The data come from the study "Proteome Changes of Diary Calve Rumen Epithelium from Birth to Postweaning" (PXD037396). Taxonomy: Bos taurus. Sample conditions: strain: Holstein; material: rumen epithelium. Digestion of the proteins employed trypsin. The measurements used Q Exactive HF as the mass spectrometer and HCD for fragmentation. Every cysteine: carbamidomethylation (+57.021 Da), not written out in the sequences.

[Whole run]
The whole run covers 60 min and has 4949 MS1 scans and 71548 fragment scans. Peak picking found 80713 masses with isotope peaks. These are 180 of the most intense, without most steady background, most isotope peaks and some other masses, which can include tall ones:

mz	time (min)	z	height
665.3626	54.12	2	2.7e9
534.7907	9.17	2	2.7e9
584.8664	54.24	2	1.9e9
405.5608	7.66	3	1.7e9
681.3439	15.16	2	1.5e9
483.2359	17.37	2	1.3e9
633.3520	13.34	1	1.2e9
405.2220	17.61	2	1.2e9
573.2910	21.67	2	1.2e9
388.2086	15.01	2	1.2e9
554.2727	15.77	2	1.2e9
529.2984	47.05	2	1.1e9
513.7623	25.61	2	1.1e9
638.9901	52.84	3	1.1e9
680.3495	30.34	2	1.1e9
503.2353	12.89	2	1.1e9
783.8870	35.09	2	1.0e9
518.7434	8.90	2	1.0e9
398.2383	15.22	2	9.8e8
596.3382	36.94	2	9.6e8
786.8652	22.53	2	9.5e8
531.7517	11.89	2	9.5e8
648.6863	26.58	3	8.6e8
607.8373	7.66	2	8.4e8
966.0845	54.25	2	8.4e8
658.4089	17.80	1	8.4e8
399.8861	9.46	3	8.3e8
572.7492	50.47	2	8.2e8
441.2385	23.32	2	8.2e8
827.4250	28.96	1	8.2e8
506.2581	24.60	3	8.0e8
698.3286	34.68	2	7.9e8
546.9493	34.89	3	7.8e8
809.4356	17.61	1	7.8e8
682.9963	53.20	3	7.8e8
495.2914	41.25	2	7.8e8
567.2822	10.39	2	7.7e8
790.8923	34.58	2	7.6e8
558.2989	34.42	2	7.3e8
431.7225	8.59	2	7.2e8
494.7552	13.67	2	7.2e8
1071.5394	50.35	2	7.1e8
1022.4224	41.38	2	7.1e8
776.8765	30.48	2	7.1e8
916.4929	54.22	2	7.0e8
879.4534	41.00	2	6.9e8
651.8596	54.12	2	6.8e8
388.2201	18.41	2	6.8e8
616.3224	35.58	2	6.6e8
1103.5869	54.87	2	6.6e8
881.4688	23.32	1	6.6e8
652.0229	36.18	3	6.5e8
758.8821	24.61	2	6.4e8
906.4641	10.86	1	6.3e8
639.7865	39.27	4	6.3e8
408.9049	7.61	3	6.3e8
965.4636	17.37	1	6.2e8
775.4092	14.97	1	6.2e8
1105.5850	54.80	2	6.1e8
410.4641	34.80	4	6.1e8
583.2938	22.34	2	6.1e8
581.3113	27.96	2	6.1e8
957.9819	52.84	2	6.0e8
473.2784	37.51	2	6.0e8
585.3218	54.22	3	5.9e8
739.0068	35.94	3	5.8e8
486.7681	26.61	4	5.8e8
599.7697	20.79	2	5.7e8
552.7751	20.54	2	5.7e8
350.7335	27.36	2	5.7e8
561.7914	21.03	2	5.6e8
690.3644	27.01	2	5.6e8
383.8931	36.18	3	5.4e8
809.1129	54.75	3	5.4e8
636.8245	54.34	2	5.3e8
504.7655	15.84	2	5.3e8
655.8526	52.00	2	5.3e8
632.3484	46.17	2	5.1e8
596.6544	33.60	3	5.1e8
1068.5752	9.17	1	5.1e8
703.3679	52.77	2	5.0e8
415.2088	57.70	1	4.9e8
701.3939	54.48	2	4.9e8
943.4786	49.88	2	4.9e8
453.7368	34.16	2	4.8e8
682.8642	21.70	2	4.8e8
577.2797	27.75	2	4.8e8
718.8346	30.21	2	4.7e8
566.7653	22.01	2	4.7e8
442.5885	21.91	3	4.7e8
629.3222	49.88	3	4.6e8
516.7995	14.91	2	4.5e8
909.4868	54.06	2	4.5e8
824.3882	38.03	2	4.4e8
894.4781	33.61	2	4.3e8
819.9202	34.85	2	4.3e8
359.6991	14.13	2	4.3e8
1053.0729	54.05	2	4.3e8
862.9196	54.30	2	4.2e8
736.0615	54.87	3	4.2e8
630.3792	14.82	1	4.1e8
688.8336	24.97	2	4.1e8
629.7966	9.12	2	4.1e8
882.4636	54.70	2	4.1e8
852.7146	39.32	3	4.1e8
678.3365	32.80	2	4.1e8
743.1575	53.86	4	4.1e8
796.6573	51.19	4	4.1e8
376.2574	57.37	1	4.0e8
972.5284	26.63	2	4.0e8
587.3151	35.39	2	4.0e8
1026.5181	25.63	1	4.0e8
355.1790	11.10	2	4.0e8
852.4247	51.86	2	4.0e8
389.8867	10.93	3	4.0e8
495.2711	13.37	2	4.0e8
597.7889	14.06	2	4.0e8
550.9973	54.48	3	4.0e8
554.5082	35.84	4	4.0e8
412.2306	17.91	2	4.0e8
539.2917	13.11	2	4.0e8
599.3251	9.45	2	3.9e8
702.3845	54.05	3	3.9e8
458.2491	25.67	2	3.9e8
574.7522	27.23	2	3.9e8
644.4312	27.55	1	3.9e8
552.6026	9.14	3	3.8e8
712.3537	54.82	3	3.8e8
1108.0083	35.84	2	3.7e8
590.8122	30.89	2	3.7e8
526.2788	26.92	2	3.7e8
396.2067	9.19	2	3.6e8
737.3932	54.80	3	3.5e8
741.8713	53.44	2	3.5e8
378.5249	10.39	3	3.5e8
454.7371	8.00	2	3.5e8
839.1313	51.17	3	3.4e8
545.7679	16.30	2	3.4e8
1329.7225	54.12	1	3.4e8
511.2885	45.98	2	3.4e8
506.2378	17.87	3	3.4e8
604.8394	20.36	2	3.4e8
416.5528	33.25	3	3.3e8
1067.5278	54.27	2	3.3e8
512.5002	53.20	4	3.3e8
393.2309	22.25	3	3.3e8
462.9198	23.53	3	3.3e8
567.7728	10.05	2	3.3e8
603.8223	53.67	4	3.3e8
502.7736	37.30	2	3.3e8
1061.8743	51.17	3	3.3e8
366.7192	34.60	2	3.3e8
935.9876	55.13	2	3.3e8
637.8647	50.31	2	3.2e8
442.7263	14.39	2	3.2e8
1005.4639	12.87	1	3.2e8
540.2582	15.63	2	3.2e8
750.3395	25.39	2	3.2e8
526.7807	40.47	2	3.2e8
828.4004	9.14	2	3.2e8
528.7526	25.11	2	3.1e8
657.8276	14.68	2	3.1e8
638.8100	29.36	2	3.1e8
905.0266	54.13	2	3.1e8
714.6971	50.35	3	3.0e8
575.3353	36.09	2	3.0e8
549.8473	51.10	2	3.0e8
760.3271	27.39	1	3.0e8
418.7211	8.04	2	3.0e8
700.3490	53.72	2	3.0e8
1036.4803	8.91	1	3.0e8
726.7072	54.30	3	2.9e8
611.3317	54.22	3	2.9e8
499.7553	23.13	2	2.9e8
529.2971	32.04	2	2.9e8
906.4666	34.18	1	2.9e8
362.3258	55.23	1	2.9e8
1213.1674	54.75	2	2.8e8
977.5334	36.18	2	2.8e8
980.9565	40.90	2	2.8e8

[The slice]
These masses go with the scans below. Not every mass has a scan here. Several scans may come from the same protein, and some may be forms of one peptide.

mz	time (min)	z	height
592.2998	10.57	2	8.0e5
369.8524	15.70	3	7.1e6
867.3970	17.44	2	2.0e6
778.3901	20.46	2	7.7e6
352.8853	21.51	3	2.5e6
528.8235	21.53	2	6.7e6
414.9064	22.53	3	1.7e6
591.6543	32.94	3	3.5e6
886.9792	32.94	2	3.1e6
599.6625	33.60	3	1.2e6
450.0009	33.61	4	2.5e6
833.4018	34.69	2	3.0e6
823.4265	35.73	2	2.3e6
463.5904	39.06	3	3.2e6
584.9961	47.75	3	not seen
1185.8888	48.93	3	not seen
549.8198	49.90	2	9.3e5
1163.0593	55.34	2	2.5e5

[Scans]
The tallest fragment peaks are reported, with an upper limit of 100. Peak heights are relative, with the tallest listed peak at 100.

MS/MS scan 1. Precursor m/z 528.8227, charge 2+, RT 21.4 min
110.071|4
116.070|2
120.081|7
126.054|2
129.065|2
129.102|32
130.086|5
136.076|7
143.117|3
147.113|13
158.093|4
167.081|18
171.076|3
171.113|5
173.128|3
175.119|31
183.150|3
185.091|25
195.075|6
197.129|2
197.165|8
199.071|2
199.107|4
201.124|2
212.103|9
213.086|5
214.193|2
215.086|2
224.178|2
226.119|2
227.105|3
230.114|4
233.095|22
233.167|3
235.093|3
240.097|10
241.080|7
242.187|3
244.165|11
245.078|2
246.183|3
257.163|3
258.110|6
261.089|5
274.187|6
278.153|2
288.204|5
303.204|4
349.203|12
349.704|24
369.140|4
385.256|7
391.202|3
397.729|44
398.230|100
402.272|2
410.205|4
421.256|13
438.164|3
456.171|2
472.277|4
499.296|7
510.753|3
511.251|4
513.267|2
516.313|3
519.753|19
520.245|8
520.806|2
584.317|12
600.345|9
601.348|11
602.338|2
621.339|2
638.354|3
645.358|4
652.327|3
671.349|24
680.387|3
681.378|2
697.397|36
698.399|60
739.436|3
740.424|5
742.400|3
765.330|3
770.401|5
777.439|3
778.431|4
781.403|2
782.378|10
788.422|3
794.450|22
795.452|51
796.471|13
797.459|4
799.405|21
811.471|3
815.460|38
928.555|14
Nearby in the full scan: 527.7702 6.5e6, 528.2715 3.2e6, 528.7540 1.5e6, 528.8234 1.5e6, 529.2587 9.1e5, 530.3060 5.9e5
ID: KIGLENVGVK [0.99]
From: Thioredoxin reductase 1, cytoplasmic (TXNRD1, O62768)
Ion assignments:
397.729,b8-NH3++
815.460,y8
129.102,y1-H2O
794.450,b8-NH3
928.555,y9
147.113,y1
499.296,y5-NH3
130.086,y1-NH3
740.424,y7-H2O
303.204,y3
645.358,y6
797.459,y8-H2O
246.183,y2
516.313,y5
811.471,b8
242.187,b2
638.354,b6-NH3
214.193,a2
224.178,b2-H2O
402.272,y4

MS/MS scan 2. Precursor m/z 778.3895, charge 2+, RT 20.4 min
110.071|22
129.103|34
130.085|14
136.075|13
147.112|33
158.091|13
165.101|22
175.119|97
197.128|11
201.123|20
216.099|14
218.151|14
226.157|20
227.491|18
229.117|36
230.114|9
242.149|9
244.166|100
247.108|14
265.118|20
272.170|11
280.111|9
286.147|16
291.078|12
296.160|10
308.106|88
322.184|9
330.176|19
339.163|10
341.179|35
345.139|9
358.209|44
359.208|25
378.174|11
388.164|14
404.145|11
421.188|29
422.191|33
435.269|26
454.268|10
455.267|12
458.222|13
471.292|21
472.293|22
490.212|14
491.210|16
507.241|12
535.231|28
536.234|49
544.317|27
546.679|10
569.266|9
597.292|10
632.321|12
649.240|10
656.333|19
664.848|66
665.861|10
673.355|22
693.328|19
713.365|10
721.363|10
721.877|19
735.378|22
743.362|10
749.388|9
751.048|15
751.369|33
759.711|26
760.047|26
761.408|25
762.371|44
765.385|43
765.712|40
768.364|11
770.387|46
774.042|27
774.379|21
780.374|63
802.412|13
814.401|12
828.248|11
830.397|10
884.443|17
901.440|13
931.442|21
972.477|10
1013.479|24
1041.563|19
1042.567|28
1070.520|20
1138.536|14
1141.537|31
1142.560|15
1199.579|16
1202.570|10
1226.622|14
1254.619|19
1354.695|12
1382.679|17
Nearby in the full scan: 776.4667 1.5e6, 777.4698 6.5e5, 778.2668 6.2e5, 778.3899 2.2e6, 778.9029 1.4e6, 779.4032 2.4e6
ID: unknown

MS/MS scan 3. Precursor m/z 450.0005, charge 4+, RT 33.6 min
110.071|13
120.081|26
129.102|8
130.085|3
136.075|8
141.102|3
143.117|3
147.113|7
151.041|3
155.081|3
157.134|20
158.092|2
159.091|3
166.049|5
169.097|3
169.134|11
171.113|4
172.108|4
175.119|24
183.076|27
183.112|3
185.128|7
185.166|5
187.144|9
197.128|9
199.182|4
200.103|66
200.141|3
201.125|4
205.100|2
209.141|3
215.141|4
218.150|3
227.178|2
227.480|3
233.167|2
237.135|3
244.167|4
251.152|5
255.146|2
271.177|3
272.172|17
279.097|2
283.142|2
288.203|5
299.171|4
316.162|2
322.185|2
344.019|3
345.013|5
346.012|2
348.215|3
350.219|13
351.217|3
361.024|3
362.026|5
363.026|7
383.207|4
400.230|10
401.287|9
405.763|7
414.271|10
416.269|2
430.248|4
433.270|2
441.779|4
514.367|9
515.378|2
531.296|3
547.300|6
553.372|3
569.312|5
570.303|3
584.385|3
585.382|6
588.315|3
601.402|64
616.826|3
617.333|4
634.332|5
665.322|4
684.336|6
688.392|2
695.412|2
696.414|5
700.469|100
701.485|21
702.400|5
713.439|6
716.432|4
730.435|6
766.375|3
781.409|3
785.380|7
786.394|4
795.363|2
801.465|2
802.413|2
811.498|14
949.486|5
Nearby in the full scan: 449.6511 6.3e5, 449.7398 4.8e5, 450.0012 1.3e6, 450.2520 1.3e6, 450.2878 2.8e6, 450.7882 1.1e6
ID: VLHVVGDKPAFSFQPR [0.99]
From: Serine--tRNA ligase, mitochondrial (SARS2, Q9N0F3)
Ion assignments:
120.081,immonium F
175.119,y1
272.172,y2
110.071,immonium H
350.219,b3
400.230,y3
547.300,y4
185.166,a2
634.332,y5
702.400,b7-H2O
949.486,y8
617.333,b12-NH3++
383.207,y3-NH3
158.092,y1-NH3
255.146,y2-NH3
Probable co-eluting peptide: AQVSLLIR/2 at m/z 450.29, with b2 200.103, y2 288.203, b3 299.171, y3 401.287, y5 601.402, y6 700.469

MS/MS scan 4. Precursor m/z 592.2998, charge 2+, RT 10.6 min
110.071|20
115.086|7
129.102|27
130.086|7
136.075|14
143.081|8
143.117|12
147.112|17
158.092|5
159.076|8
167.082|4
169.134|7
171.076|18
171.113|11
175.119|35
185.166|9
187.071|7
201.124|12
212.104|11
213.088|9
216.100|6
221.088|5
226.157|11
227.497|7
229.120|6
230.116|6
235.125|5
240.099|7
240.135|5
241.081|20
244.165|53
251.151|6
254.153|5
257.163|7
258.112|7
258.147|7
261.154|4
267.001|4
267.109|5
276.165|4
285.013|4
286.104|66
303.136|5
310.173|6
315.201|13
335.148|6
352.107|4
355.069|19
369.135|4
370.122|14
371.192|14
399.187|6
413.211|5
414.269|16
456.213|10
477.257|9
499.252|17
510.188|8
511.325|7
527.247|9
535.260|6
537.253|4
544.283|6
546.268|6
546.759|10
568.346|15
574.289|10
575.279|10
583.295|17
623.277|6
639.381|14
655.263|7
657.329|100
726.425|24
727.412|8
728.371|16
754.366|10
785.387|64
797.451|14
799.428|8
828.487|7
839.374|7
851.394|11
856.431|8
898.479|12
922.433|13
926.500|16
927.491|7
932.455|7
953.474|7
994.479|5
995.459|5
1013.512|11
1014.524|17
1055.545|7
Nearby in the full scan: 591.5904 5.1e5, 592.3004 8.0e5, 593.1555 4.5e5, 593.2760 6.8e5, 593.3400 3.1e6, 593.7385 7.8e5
ID: QEEASAGPVAPK [0.99]
From: Vasodilator-stimulated phosphoprotein (VASP, Q2TA49)
Ion assignments:
244.165,y2
129.102,y1-H2O
726.425,y8
241.081,b2-NH3
583.295,precursor-H2O++
147.112,y1
926.500,y10
414.269,y4
568.346,y6
370.122,b3-NH3
797.451,y9
639.381,y7
922.433,b10-H2O
315.201,y3
851.394,b9-H2O
226.157,y2-H2O
655.263,b7-H2O
258.112,b2
511.325,y5
1055.545,y11
240.099,b2-H2O
130.086,y1-NH3
230.116,a2
216.100,internal SAG
276.165,y6-NH3++
369.135,b3-H2O
Probable co-eluting peptide: AVSQEQQPGLK/2 at m/z 592.81, with b2 171.113, b3 258.147, y7 799.428, y8 927.491, y9 1014.524

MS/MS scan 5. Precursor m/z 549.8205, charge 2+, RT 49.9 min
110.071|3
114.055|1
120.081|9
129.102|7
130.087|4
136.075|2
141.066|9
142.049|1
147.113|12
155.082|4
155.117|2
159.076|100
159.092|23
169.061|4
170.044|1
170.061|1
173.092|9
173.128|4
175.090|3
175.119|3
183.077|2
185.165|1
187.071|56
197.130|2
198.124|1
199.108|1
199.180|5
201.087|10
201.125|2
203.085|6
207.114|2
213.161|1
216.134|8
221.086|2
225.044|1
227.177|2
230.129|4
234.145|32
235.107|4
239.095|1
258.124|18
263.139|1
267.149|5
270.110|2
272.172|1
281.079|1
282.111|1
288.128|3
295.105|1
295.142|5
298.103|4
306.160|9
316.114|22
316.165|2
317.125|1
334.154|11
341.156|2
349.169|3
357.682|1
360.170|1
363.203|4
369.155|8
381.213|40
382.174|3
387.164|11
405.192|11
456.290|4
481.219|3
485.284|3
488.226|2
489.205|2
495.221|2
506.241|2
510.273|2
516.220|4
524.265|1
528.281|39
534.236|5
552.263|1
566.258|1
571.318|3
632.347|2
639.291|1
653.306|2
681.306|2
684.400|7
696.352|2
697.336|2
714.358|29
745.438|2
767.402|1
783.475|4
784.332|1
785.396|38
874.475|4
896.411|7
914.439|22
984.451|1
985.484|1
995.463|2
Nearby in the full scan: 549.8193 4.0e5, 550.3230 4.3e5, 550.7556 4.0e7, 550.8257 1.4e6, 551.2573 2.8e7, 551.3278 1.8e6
ID: MALVLDALPR [0.90]
From: Flotillin-2 (FLOT2, A6QLR4)
Ion assignments:
684.400,y6
203.085,b2
783.475,y7
456.290,y4
175.090,a2
175.119,y1
571.318,y5
316.165,b3
272.172,y2
Probable co-eluting peptide: DAEAWFFSK/2 at m/z 550.75, with y1 147.113, b2 187.071, y2 234.145, b3 316.114, y3 381.213, y4 528.281, y5 714.358, y6 785.396, y7 914.439

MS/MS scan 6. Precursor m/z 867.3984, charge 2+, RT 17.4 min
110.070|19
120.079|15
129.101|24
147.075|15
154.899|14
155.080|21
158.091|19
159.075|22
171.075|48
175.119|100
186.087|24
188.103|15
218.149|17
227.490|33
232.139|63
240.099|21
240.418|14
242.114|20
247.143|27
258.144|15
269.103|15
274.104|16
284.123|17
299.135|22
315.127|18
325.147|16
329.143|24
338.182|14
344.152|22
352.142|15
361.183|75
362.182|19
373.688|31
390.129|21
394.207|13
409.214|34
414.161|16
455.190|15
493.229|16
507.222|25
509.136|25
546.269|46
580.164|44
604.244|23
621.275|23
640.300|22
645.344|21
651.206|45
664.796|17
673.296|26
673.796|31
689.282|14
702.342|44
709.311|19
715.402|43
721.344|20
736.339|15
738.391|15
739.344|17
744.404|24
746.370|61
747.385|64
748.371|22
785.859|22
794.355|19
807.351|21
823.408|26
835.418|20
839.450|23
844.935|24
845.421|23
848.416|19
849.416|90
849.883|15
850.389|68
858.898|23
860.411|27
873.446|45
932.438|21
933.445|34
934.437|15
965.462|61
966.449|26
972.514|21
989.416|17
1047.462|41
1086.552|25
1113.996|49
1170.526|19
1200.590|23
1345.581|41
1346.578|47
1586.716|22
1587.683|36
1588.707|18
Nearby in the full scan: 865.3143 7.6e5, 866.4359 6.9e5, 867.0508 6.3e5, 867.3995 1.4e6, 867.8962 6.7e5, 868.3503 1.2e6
ID: EEM[+15.9949]QNNVEVVHAYR [0.99]
From: Protein NDRG1 (NDRG1, Q3SYX0)
Ion assignments:
175.119,y1
546.269,y4
873.446,y7
1587.683,y13-NH3
409.214,y3
1086.552,y9
744.404,y6
1200.590,y10
1586.716,y13-H2O
972.514,y8
645.344,y5
794.355,y13-NH3++
158.091,y1-NH3
110.070,immonium H
338.182,y2

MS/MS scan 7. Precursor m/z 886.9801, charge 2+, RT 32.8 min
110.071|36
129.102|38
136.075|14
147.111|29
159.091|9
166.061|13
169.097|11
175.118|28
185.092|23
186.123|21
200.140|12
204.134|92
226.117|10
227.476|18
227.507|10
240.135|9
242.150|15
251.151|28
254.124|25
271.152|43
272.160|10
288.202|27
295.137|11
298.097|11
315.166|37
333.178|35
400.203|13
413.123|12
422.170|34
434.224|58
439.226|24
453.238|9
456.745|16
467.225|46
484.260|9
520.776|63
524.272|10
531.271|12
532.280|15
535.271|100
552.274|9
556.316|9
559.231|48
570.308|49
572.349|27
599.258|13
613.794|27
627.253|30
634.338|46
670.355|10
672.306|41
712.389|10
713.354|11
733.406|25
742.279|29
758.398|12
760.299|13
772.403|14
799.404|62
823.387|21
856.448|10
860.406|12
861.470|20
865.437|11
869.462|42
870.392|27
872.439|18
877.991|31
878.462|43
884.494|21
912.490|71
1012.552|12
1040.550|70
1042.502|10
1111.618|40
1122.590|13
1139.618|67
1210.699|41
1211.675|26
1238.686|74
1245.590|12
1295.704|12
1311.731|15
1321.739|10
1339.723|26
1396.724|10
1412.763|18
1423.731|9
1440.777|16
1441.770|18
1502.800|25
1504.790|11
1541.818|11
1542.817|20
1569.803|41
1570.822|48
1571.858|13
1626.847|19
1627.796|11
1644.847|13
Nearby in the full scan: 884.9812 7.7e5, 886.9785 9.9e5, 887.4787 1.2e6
ID: NRPSSGSLIQVVTTEGK [0.99]
From: Dihydropteridine reductase (QDPR, Q3T0Z7)
Ion assignments:
535.271,y5
204.134,y2
1238.686,b12
912.490,b9
1040.550,b10
1139.618,b11
520.776,b10++
799.404,b8
434.224,y4
570.308,b11++
634.338,y6
878.462,precursor-NH3++
271.152,b2
1569.803,b15
1111.618,a11
129.102,y1-H2O
315.166,y3-H2O
333.178,y3
147.111,y1
1339.723,b13
254.124,b2-NH3
1502.800,y15
733.406,y7
185.092,internal PS
884.494,a9
186.123,y2-H2O
1542.817,a15 iso1
861.470,y8
1626.847,b16
1441.770,b14 iso1
456.745,b9++
1440.777,b14
242.150,internal IQ
1311.731,a13
1122.590,b11-NH3
400.203,b8++
1012.552,a10
1541.818,a15
1321.739,b13-H2O
712.389,b14-NH3++
1423.731,b14-NH3

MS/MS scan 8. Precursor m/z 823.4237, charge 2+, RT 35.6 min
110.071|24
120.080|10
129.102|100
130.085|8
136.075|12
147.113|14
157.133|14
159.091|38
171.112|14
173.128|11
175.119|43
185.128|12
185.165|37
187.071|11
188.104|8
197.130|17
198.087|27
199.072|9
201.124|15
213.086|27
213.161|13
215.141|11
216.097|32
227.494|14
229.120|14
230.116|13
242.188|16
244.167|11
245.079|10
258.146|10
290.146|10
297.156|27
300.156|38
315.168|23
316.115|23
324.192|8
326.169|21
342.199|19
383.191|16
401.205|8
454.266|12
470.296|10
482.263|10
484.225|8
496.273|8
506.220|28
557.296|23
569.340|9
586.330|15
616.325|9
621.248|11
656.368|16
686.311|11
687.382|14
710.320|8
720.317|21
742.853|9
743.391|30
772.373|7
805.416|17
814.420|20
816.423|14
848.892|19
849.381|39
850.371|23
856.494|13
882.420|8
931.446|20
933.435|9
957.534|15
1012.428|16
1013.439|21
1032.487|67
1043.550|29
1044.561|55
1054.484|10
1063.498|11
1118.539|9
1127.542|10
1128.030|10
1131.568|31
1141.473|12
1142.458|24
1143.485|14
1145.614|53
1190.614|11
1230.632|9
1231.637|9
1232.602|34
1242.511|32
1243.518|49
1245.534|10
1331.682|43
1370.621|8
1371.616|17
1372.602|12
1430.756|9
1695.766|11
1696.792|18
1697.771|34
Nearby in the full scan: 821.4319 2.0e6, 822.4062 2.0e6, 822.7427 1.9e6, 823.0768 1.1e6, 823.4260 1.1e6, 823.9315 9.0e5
ID: QSVWTSTISSHLATK [0.90]
From: Dihydropteridine reductase (QDPR, Q3T0Z7)
Ion assignments:
129.102,y1-H2O
1044.561,y10
1145.614,y11
1331.682,y12
159.091,immonium W
216.097,b2
743.391,y7
198.087,b2-H2O
297.156,b3-H2O
110.071,immonium H
315.168,b3
814.420,precursor-H2O++
656.368,y6
957.534,y9
147.113,y1
856.494,y8
569.340,y5
199.072,b2-NH3
1430.756,y13
188.104,a2
130.085,y1-NH3
484.225,b4-NH3
772.373,b7-H2O
Probable co-eluting peptide: VLKEDALPDLKTEYEVDSEDR/3 at m/z 822.07, with y1 175.119, b2 213.161, y2 290.146, b4 470.296, y4 506.220, y5 621.248, y6 720.317, y10 1242.511, y14 1695.766

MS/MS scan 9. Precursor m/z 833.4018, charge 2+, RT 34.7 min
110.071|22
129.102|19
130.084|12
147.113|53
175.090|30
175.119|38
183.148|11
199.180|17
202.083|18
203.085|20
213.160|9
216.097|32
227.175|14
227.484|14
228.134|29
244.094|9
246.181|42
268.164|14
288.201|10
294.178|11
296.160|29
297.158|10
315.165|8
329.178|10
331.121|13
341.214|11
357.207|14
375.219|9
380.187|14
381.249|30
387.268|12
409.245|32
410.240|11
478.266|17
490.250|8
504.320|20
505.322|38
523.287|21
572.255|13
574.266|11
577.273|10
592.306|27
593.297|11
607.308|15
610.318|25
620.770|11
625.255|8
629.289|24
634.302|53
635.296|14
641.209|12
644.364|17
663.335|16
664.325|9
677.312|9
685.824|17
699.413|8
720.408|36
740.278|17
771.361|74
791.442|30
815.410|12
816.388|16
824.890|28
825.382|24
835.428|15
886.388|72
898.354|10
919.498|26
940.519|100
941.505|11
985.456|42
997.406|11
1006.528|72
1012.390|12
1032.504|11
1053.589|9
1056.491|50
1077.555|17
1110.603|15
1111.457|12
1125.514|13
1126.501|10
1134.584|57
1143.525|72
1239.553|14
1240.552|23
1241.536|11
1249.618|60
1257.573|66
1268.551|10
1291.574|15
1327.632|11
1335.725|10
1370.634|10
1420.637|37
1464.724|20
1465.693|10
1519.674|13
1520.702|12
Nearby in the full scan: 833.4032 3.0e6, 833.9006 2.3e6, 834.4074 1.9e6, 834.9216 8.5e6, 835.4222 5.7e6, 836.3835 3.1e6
ID: [-17.0265]-QALLNSAVDHGSDEVK [0.99]
From: T-complex protein 1 subunit beta (CCT2, Q3ZBH0)
Ion assignments:
771.361,y7
1143.525,y11
886.388,y8
1257.573,y12
634.302,y6
147.113,y1
1056.491,y10
985.456,y9
246.181,y2
1420.637,b14
409.245,b4
381.249,a4
228.134,internal LN
296.160,b3
824.890,precursor-NH3++
592.306,b6-H2O
610.318,b6
629.289,y12++
1240.552,y12-NH3
110.071,immonium H
523.287,b5
129.102,y1-H2O
202.083,internal NS
685.824,y13++
199.180,internal LL-CO
663.335,b7-H2O
1291.574,b13
357.207,y3-H2O
268.164,a3
227.175,internal LL
1239.553,y12-H2O
1125.514,y11-H2O
130.084,y1-NH3
593.297,b6-NH3
1032.504,b10
620.770,y12-NH3++
1370.634,y13
577.273,y5
1126.501,y11-NH3
375.219,y3
664.325,b7-NH3
677.312,y13-NH3++
490.250,y4
315.165,internal LNS
Probable co-eluting peptide: AMSQDGASQFQEVIR/2 at m/z 833.89, with y1 175.119, b2 203.085, y2 288.201, y3 387.268, y6 791.442, y7 919.498, y8 1006.528, y10 1134.584, y11 1249.618

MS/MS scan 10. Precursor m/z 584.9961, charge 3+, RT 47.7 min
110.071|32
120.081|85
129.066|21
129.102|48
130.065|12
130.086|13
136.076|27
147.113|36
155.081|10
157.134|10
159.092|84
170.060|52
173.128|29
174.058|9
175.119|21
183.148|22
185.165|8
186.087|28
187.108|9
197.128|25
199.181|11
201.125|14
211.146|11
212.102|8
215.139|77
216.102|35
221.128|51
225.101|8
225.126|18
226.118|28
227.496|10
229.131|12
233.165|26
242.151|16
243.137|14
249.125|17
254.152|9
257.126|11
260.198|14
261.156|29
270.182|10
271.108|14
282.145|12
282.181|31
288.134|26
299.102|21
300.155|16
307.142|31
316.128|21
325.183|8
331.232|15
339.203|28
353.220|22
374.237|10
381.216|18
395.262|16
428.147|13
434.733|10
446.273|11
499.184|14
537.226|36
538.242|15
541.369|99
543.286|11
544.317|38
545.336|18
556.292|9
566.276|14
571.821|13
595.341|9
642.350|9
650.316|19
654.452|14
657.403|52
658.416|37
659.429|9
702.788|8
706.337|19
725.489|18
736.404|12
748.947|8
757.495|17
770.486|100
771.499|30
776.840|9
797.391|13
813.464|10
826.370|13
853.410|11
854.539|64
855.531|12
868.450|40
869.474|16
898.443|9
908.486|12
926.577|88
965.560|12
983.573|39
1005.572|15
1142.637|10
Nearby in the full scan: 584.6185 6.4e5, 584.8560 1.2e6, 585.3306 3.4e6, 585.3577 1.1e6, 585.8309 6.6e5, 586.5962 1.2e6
ID: GAGALLQHGLVNFTLNK [0.90]
From: Serine--tRNA ligase, mitochondrial (SARS2, Q9N0F3)
Ion assignments:
120.081,immonium F
129.102,y1-H2O
147.113,y1
110.071,immonium H
261.156,y2
186.087,b3
129.066,b2
1005.572,y9
130.086,y1-NH3
571.821,y10++
229.131,a4
736.404,y6
257.126,b4
1142.637,y10
374.237,y3
748.947,y13++
Probable co-eluting peptide: WEEAIPLALK/2 at m/z 585.33, with y2 260.198, b2 316.128, y3 331.232, y5 541.369, y6 654.452, y7 725.489, y8 854.539, y9 983.573

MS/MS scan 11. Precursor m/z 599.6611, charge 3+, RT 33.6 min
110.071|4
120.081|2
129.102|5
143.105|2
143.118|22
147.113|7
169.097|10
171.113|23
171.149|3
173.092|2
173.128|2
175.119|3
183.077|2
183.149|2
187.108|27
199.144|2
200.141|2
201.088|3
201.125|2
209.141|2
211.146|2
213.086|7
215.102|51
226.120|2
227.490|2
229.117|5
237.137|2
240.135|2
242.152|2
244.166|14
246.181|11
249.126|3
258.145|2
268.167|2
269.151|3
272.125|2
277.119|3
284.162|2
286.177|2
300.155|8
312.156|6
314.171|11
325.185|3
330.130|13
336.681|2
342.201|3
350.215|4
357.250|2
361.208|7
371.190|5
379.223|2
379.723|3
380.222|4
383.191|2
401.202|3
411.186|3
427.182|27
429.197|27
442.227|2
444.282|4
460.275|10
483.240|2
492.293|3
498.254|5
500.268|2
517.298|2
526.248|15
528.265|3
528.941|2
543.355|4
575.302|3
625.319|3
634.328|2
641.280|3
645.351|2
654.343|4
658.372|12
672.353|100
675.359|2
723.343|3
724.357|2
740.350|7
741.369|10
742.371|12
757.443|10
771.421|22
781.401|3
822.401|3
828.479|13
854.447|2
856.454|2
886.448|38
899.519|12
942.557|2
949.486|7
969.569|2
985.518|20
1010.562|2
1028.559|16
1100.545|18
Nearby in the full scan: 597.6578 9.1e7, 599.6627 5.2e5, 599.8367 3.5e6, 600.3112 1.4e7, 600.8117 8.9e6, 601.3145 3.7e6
Same neutral mass as scan 3, at another charge and at about the same time. Recurring here: scan 3's b3, y1, y5 and y8.
ID: VLHVVGDKPAFSFQPR [0.90]
From: Serine--tRNA ligase, mitochondrial (SARS2, Q9N0F3)
Ion assignments:
949.486,y8
110.071,immonium H
350.215,b3
175.119,y1
625.319,y11++
781.401,y6
634.328,y5
120.081,immonium F
Probable co-eluting peptide: AVEAAVDVSLPK/2 at m/z 599.84, with y1 147.113, b2 171.113, y2 244.166, b3 300.155, y3 357.250, b4 371.190, b5 442.227, y4 444.282, y6 658.372, y7 757.443, y8 828.479, y9 899.519, y10 1028.559

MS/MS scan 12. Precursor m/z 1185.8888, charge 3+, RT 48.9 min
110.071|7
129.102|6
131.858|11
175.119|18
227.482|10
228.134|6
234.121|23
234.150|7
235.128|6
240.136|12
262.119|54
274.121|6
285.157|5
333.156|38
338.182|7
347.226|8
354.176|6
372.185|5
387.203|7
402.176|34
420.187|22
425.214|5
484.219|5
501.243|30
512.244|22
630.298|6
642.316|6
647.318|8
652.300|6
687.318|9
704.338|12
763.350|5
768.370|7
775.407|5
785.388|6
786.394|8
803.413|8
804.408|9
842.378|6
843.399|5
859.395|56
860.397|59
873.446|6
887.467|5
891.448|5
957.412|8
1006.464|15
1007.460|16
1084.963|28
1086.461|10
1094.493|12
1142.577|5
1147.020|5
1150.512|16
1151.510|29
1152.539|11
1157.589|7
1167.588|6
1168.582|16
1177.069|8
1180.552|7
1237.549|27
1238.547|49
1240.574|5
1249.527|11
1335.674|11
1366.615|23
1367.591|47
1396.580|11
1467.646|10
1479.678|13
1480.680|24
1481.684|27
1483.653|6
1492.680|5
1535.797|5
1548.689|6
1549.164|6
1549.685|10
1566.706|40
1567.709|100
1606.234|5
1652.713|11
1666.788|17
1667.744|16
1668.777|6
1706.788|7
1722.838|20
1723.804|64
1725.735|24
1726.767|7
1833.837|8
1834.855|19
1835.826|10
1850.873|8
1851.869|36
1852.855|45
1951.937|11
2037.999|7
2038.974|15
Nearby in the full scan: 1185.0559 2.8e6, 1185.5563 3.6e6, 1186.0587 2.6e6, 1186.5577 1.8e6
ID: no peptide assigned

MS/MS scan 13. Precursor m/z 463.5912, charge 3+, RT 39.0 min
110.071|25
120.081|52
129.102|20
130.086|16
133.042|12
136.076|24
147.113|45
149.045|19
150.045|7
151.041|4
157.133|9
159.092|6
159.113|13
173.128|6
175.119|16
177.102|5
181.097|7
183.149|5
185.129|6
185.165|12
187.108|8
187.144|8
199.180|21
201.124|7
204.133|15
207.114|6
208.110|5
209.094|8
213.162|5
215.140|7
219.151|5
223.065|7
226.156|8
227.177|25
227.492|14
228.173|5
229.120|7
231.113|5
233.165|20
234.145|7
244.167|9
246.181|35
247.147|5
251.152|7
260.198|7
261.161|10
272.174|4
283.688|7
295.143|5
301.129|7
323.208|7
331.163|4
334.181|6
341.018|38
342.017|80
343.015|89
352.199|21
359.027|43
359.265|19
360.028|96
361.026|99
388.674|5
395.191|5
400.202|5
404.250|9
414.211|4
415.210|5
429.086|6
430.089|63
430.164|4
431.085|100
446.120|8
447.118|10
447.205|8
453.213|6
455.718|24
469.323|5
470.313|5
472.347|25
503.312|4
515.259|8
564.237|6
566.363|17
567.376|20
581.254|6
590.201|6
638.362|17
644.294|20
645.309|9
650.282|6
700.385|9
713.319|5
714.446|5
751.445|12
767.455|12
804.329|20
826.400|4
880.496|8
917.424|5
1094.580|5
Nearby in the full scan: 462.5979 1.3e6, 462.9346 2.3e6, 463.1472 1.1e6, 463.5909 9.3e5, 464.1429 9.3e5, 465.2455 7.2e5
ID: TLHYECIILVK [0.99]
From: Nudix hydrolase 5 (NUDT5, A0AAA9TPZ1)
Ion assignments:
147.113,y1
246.181,y2
110.071,immonium H
472.347,y4
136.076,immonium Y
352.199,b3
804.329,b6
644.294,b5
129.102,y1-H2O
359.265,y3
130.086,y1-NH3
133.042,immonium C(cam)
187.144,a2
515.259,b4
215.140,b2
334.181,b3-H2O
917.424,b7

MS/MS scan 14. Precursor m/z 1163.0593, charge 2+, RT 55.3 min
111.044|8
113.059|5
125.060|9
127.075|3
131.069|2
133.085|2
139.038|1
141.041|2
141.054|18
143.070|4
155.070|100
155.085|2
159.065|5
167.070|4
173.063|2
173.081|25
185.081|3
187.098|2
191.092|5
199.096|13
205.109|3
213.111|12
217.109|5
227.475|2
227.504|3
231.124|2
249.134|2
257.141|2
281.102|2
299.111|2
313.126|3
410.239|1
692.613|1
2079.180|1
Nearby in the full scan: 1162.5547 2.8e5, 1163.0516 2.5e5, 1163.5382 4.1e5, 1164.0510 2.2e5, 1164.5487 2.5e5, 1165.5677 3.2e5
ID: none found

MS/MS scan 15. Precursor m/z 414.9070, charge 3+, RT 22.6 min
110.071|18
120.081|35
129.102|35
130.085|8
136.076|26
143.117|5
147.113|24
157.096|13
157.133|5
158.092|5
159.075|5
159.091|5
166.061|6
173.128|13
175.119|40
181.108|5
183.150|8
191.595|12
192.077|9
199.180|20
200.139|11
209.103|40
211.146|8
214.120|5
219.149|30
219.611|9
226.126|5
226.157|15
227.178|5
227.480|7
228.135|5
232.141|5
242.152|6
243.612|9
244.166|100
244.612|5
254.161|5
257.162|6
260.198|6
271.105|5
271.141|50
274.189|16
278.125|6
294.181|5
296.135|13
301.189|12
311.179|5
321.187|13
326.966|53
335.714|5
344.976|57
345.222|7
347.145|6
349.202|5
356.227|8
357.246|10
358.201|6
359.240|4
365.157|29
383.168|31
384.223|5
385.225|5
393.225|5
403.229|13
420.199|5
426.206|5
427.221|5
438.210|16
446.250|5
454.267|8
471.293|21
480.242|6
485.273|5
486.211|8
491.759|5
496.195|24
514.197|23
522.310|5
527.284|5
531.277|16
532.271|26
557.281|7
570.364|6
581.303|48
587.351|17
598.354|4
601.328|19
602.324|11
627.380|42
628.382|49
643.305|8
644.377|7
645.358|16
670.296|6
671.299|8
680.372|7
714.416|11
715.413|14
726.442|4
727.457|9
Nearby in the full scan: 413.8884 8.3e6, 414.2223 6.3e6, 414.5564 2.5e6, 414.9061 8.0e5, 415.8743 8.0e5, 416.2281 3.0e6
ID: VKQELLEEVR [0.90]
From: Vasodilator-stimulated phosphoprotein (VASP, Q2TA49)
Ion assignments:
175.119,y1
532.271,y4
645.358,y5
274.189,y2
403.229,y3
356.227,b3
211.146,b2-NH3
257.162,y2-NH3
385.225,y3-H2O
485.273,b4
158.092,y1-NH3
598.354,b5
Probable co-eluting peptide: AHSSMVGVNLPK/3 at m/z 413.89, with y1 147.113, b2 209.103, y2 244.166, b3 296.135, b4 383.168, y4 471.293, y5 570.364, y6 627.380, b7 670.296

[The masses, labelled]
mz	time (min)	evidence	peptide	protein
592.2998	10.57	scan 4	QEEASAGPVAPK	VASP
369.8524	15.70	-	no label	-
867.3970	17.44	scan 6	EEM[+15.9949]QNNVEVVHAYR	NDRG1
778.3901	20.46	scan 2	no label	-
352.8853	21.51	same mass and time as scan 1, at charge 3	KIGLENVGVK	TXNRD1
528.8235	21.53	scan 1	KIGLENVGVK	TXNRD1
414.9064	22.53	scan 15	VKQELLEEVR	VASP
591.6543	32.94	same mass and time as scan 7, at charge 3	NRPSSGSLIQVVTTEGK	QDPR
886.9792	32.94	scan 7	NRPSSGSLIQVVTTEGK	QDPR
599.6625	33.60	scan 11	VLHVVGDKPAFSFQPR	SARS2
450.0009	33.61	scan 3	VLHVVGDKPAFSFQPR	SARS2
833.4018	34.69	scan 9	[-17.0265]-QALLNSAVDHGSDEVK	CCT2
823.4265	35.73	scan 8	QSVWTSTISSHLATK	QDPR
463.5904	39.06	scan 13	TLHYECIILVK	NUDT5
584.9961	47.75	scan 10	GAGALLQHGLVNFTLNK	SARS2
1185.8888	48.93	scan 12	no label	-
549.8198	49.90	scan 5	MALVLDALPR	FLOT2
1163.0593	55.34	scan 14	no label	-

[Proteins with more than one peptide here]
- Scans 3, 10 and 11: 2 peptides of Serine--tRNA ligase, mitochondrial (SARS2, Q9N0F3). These scans cover residues 188-203 and 233-249 of its 518 residues.
- Scans 4 and 15: 2 peptides of Vasodilator-stimulated phosphoprotein (VASP, Q2TA49). These scans cover residues 244-255 and 350-359 of its 383 residues.
- Scans 7 and 8: 2 peptides of Dihydropteridine reductase (QDPR, Q3T0Z7). These scans cover residues 108-122 and 218-234 of its 242 residues.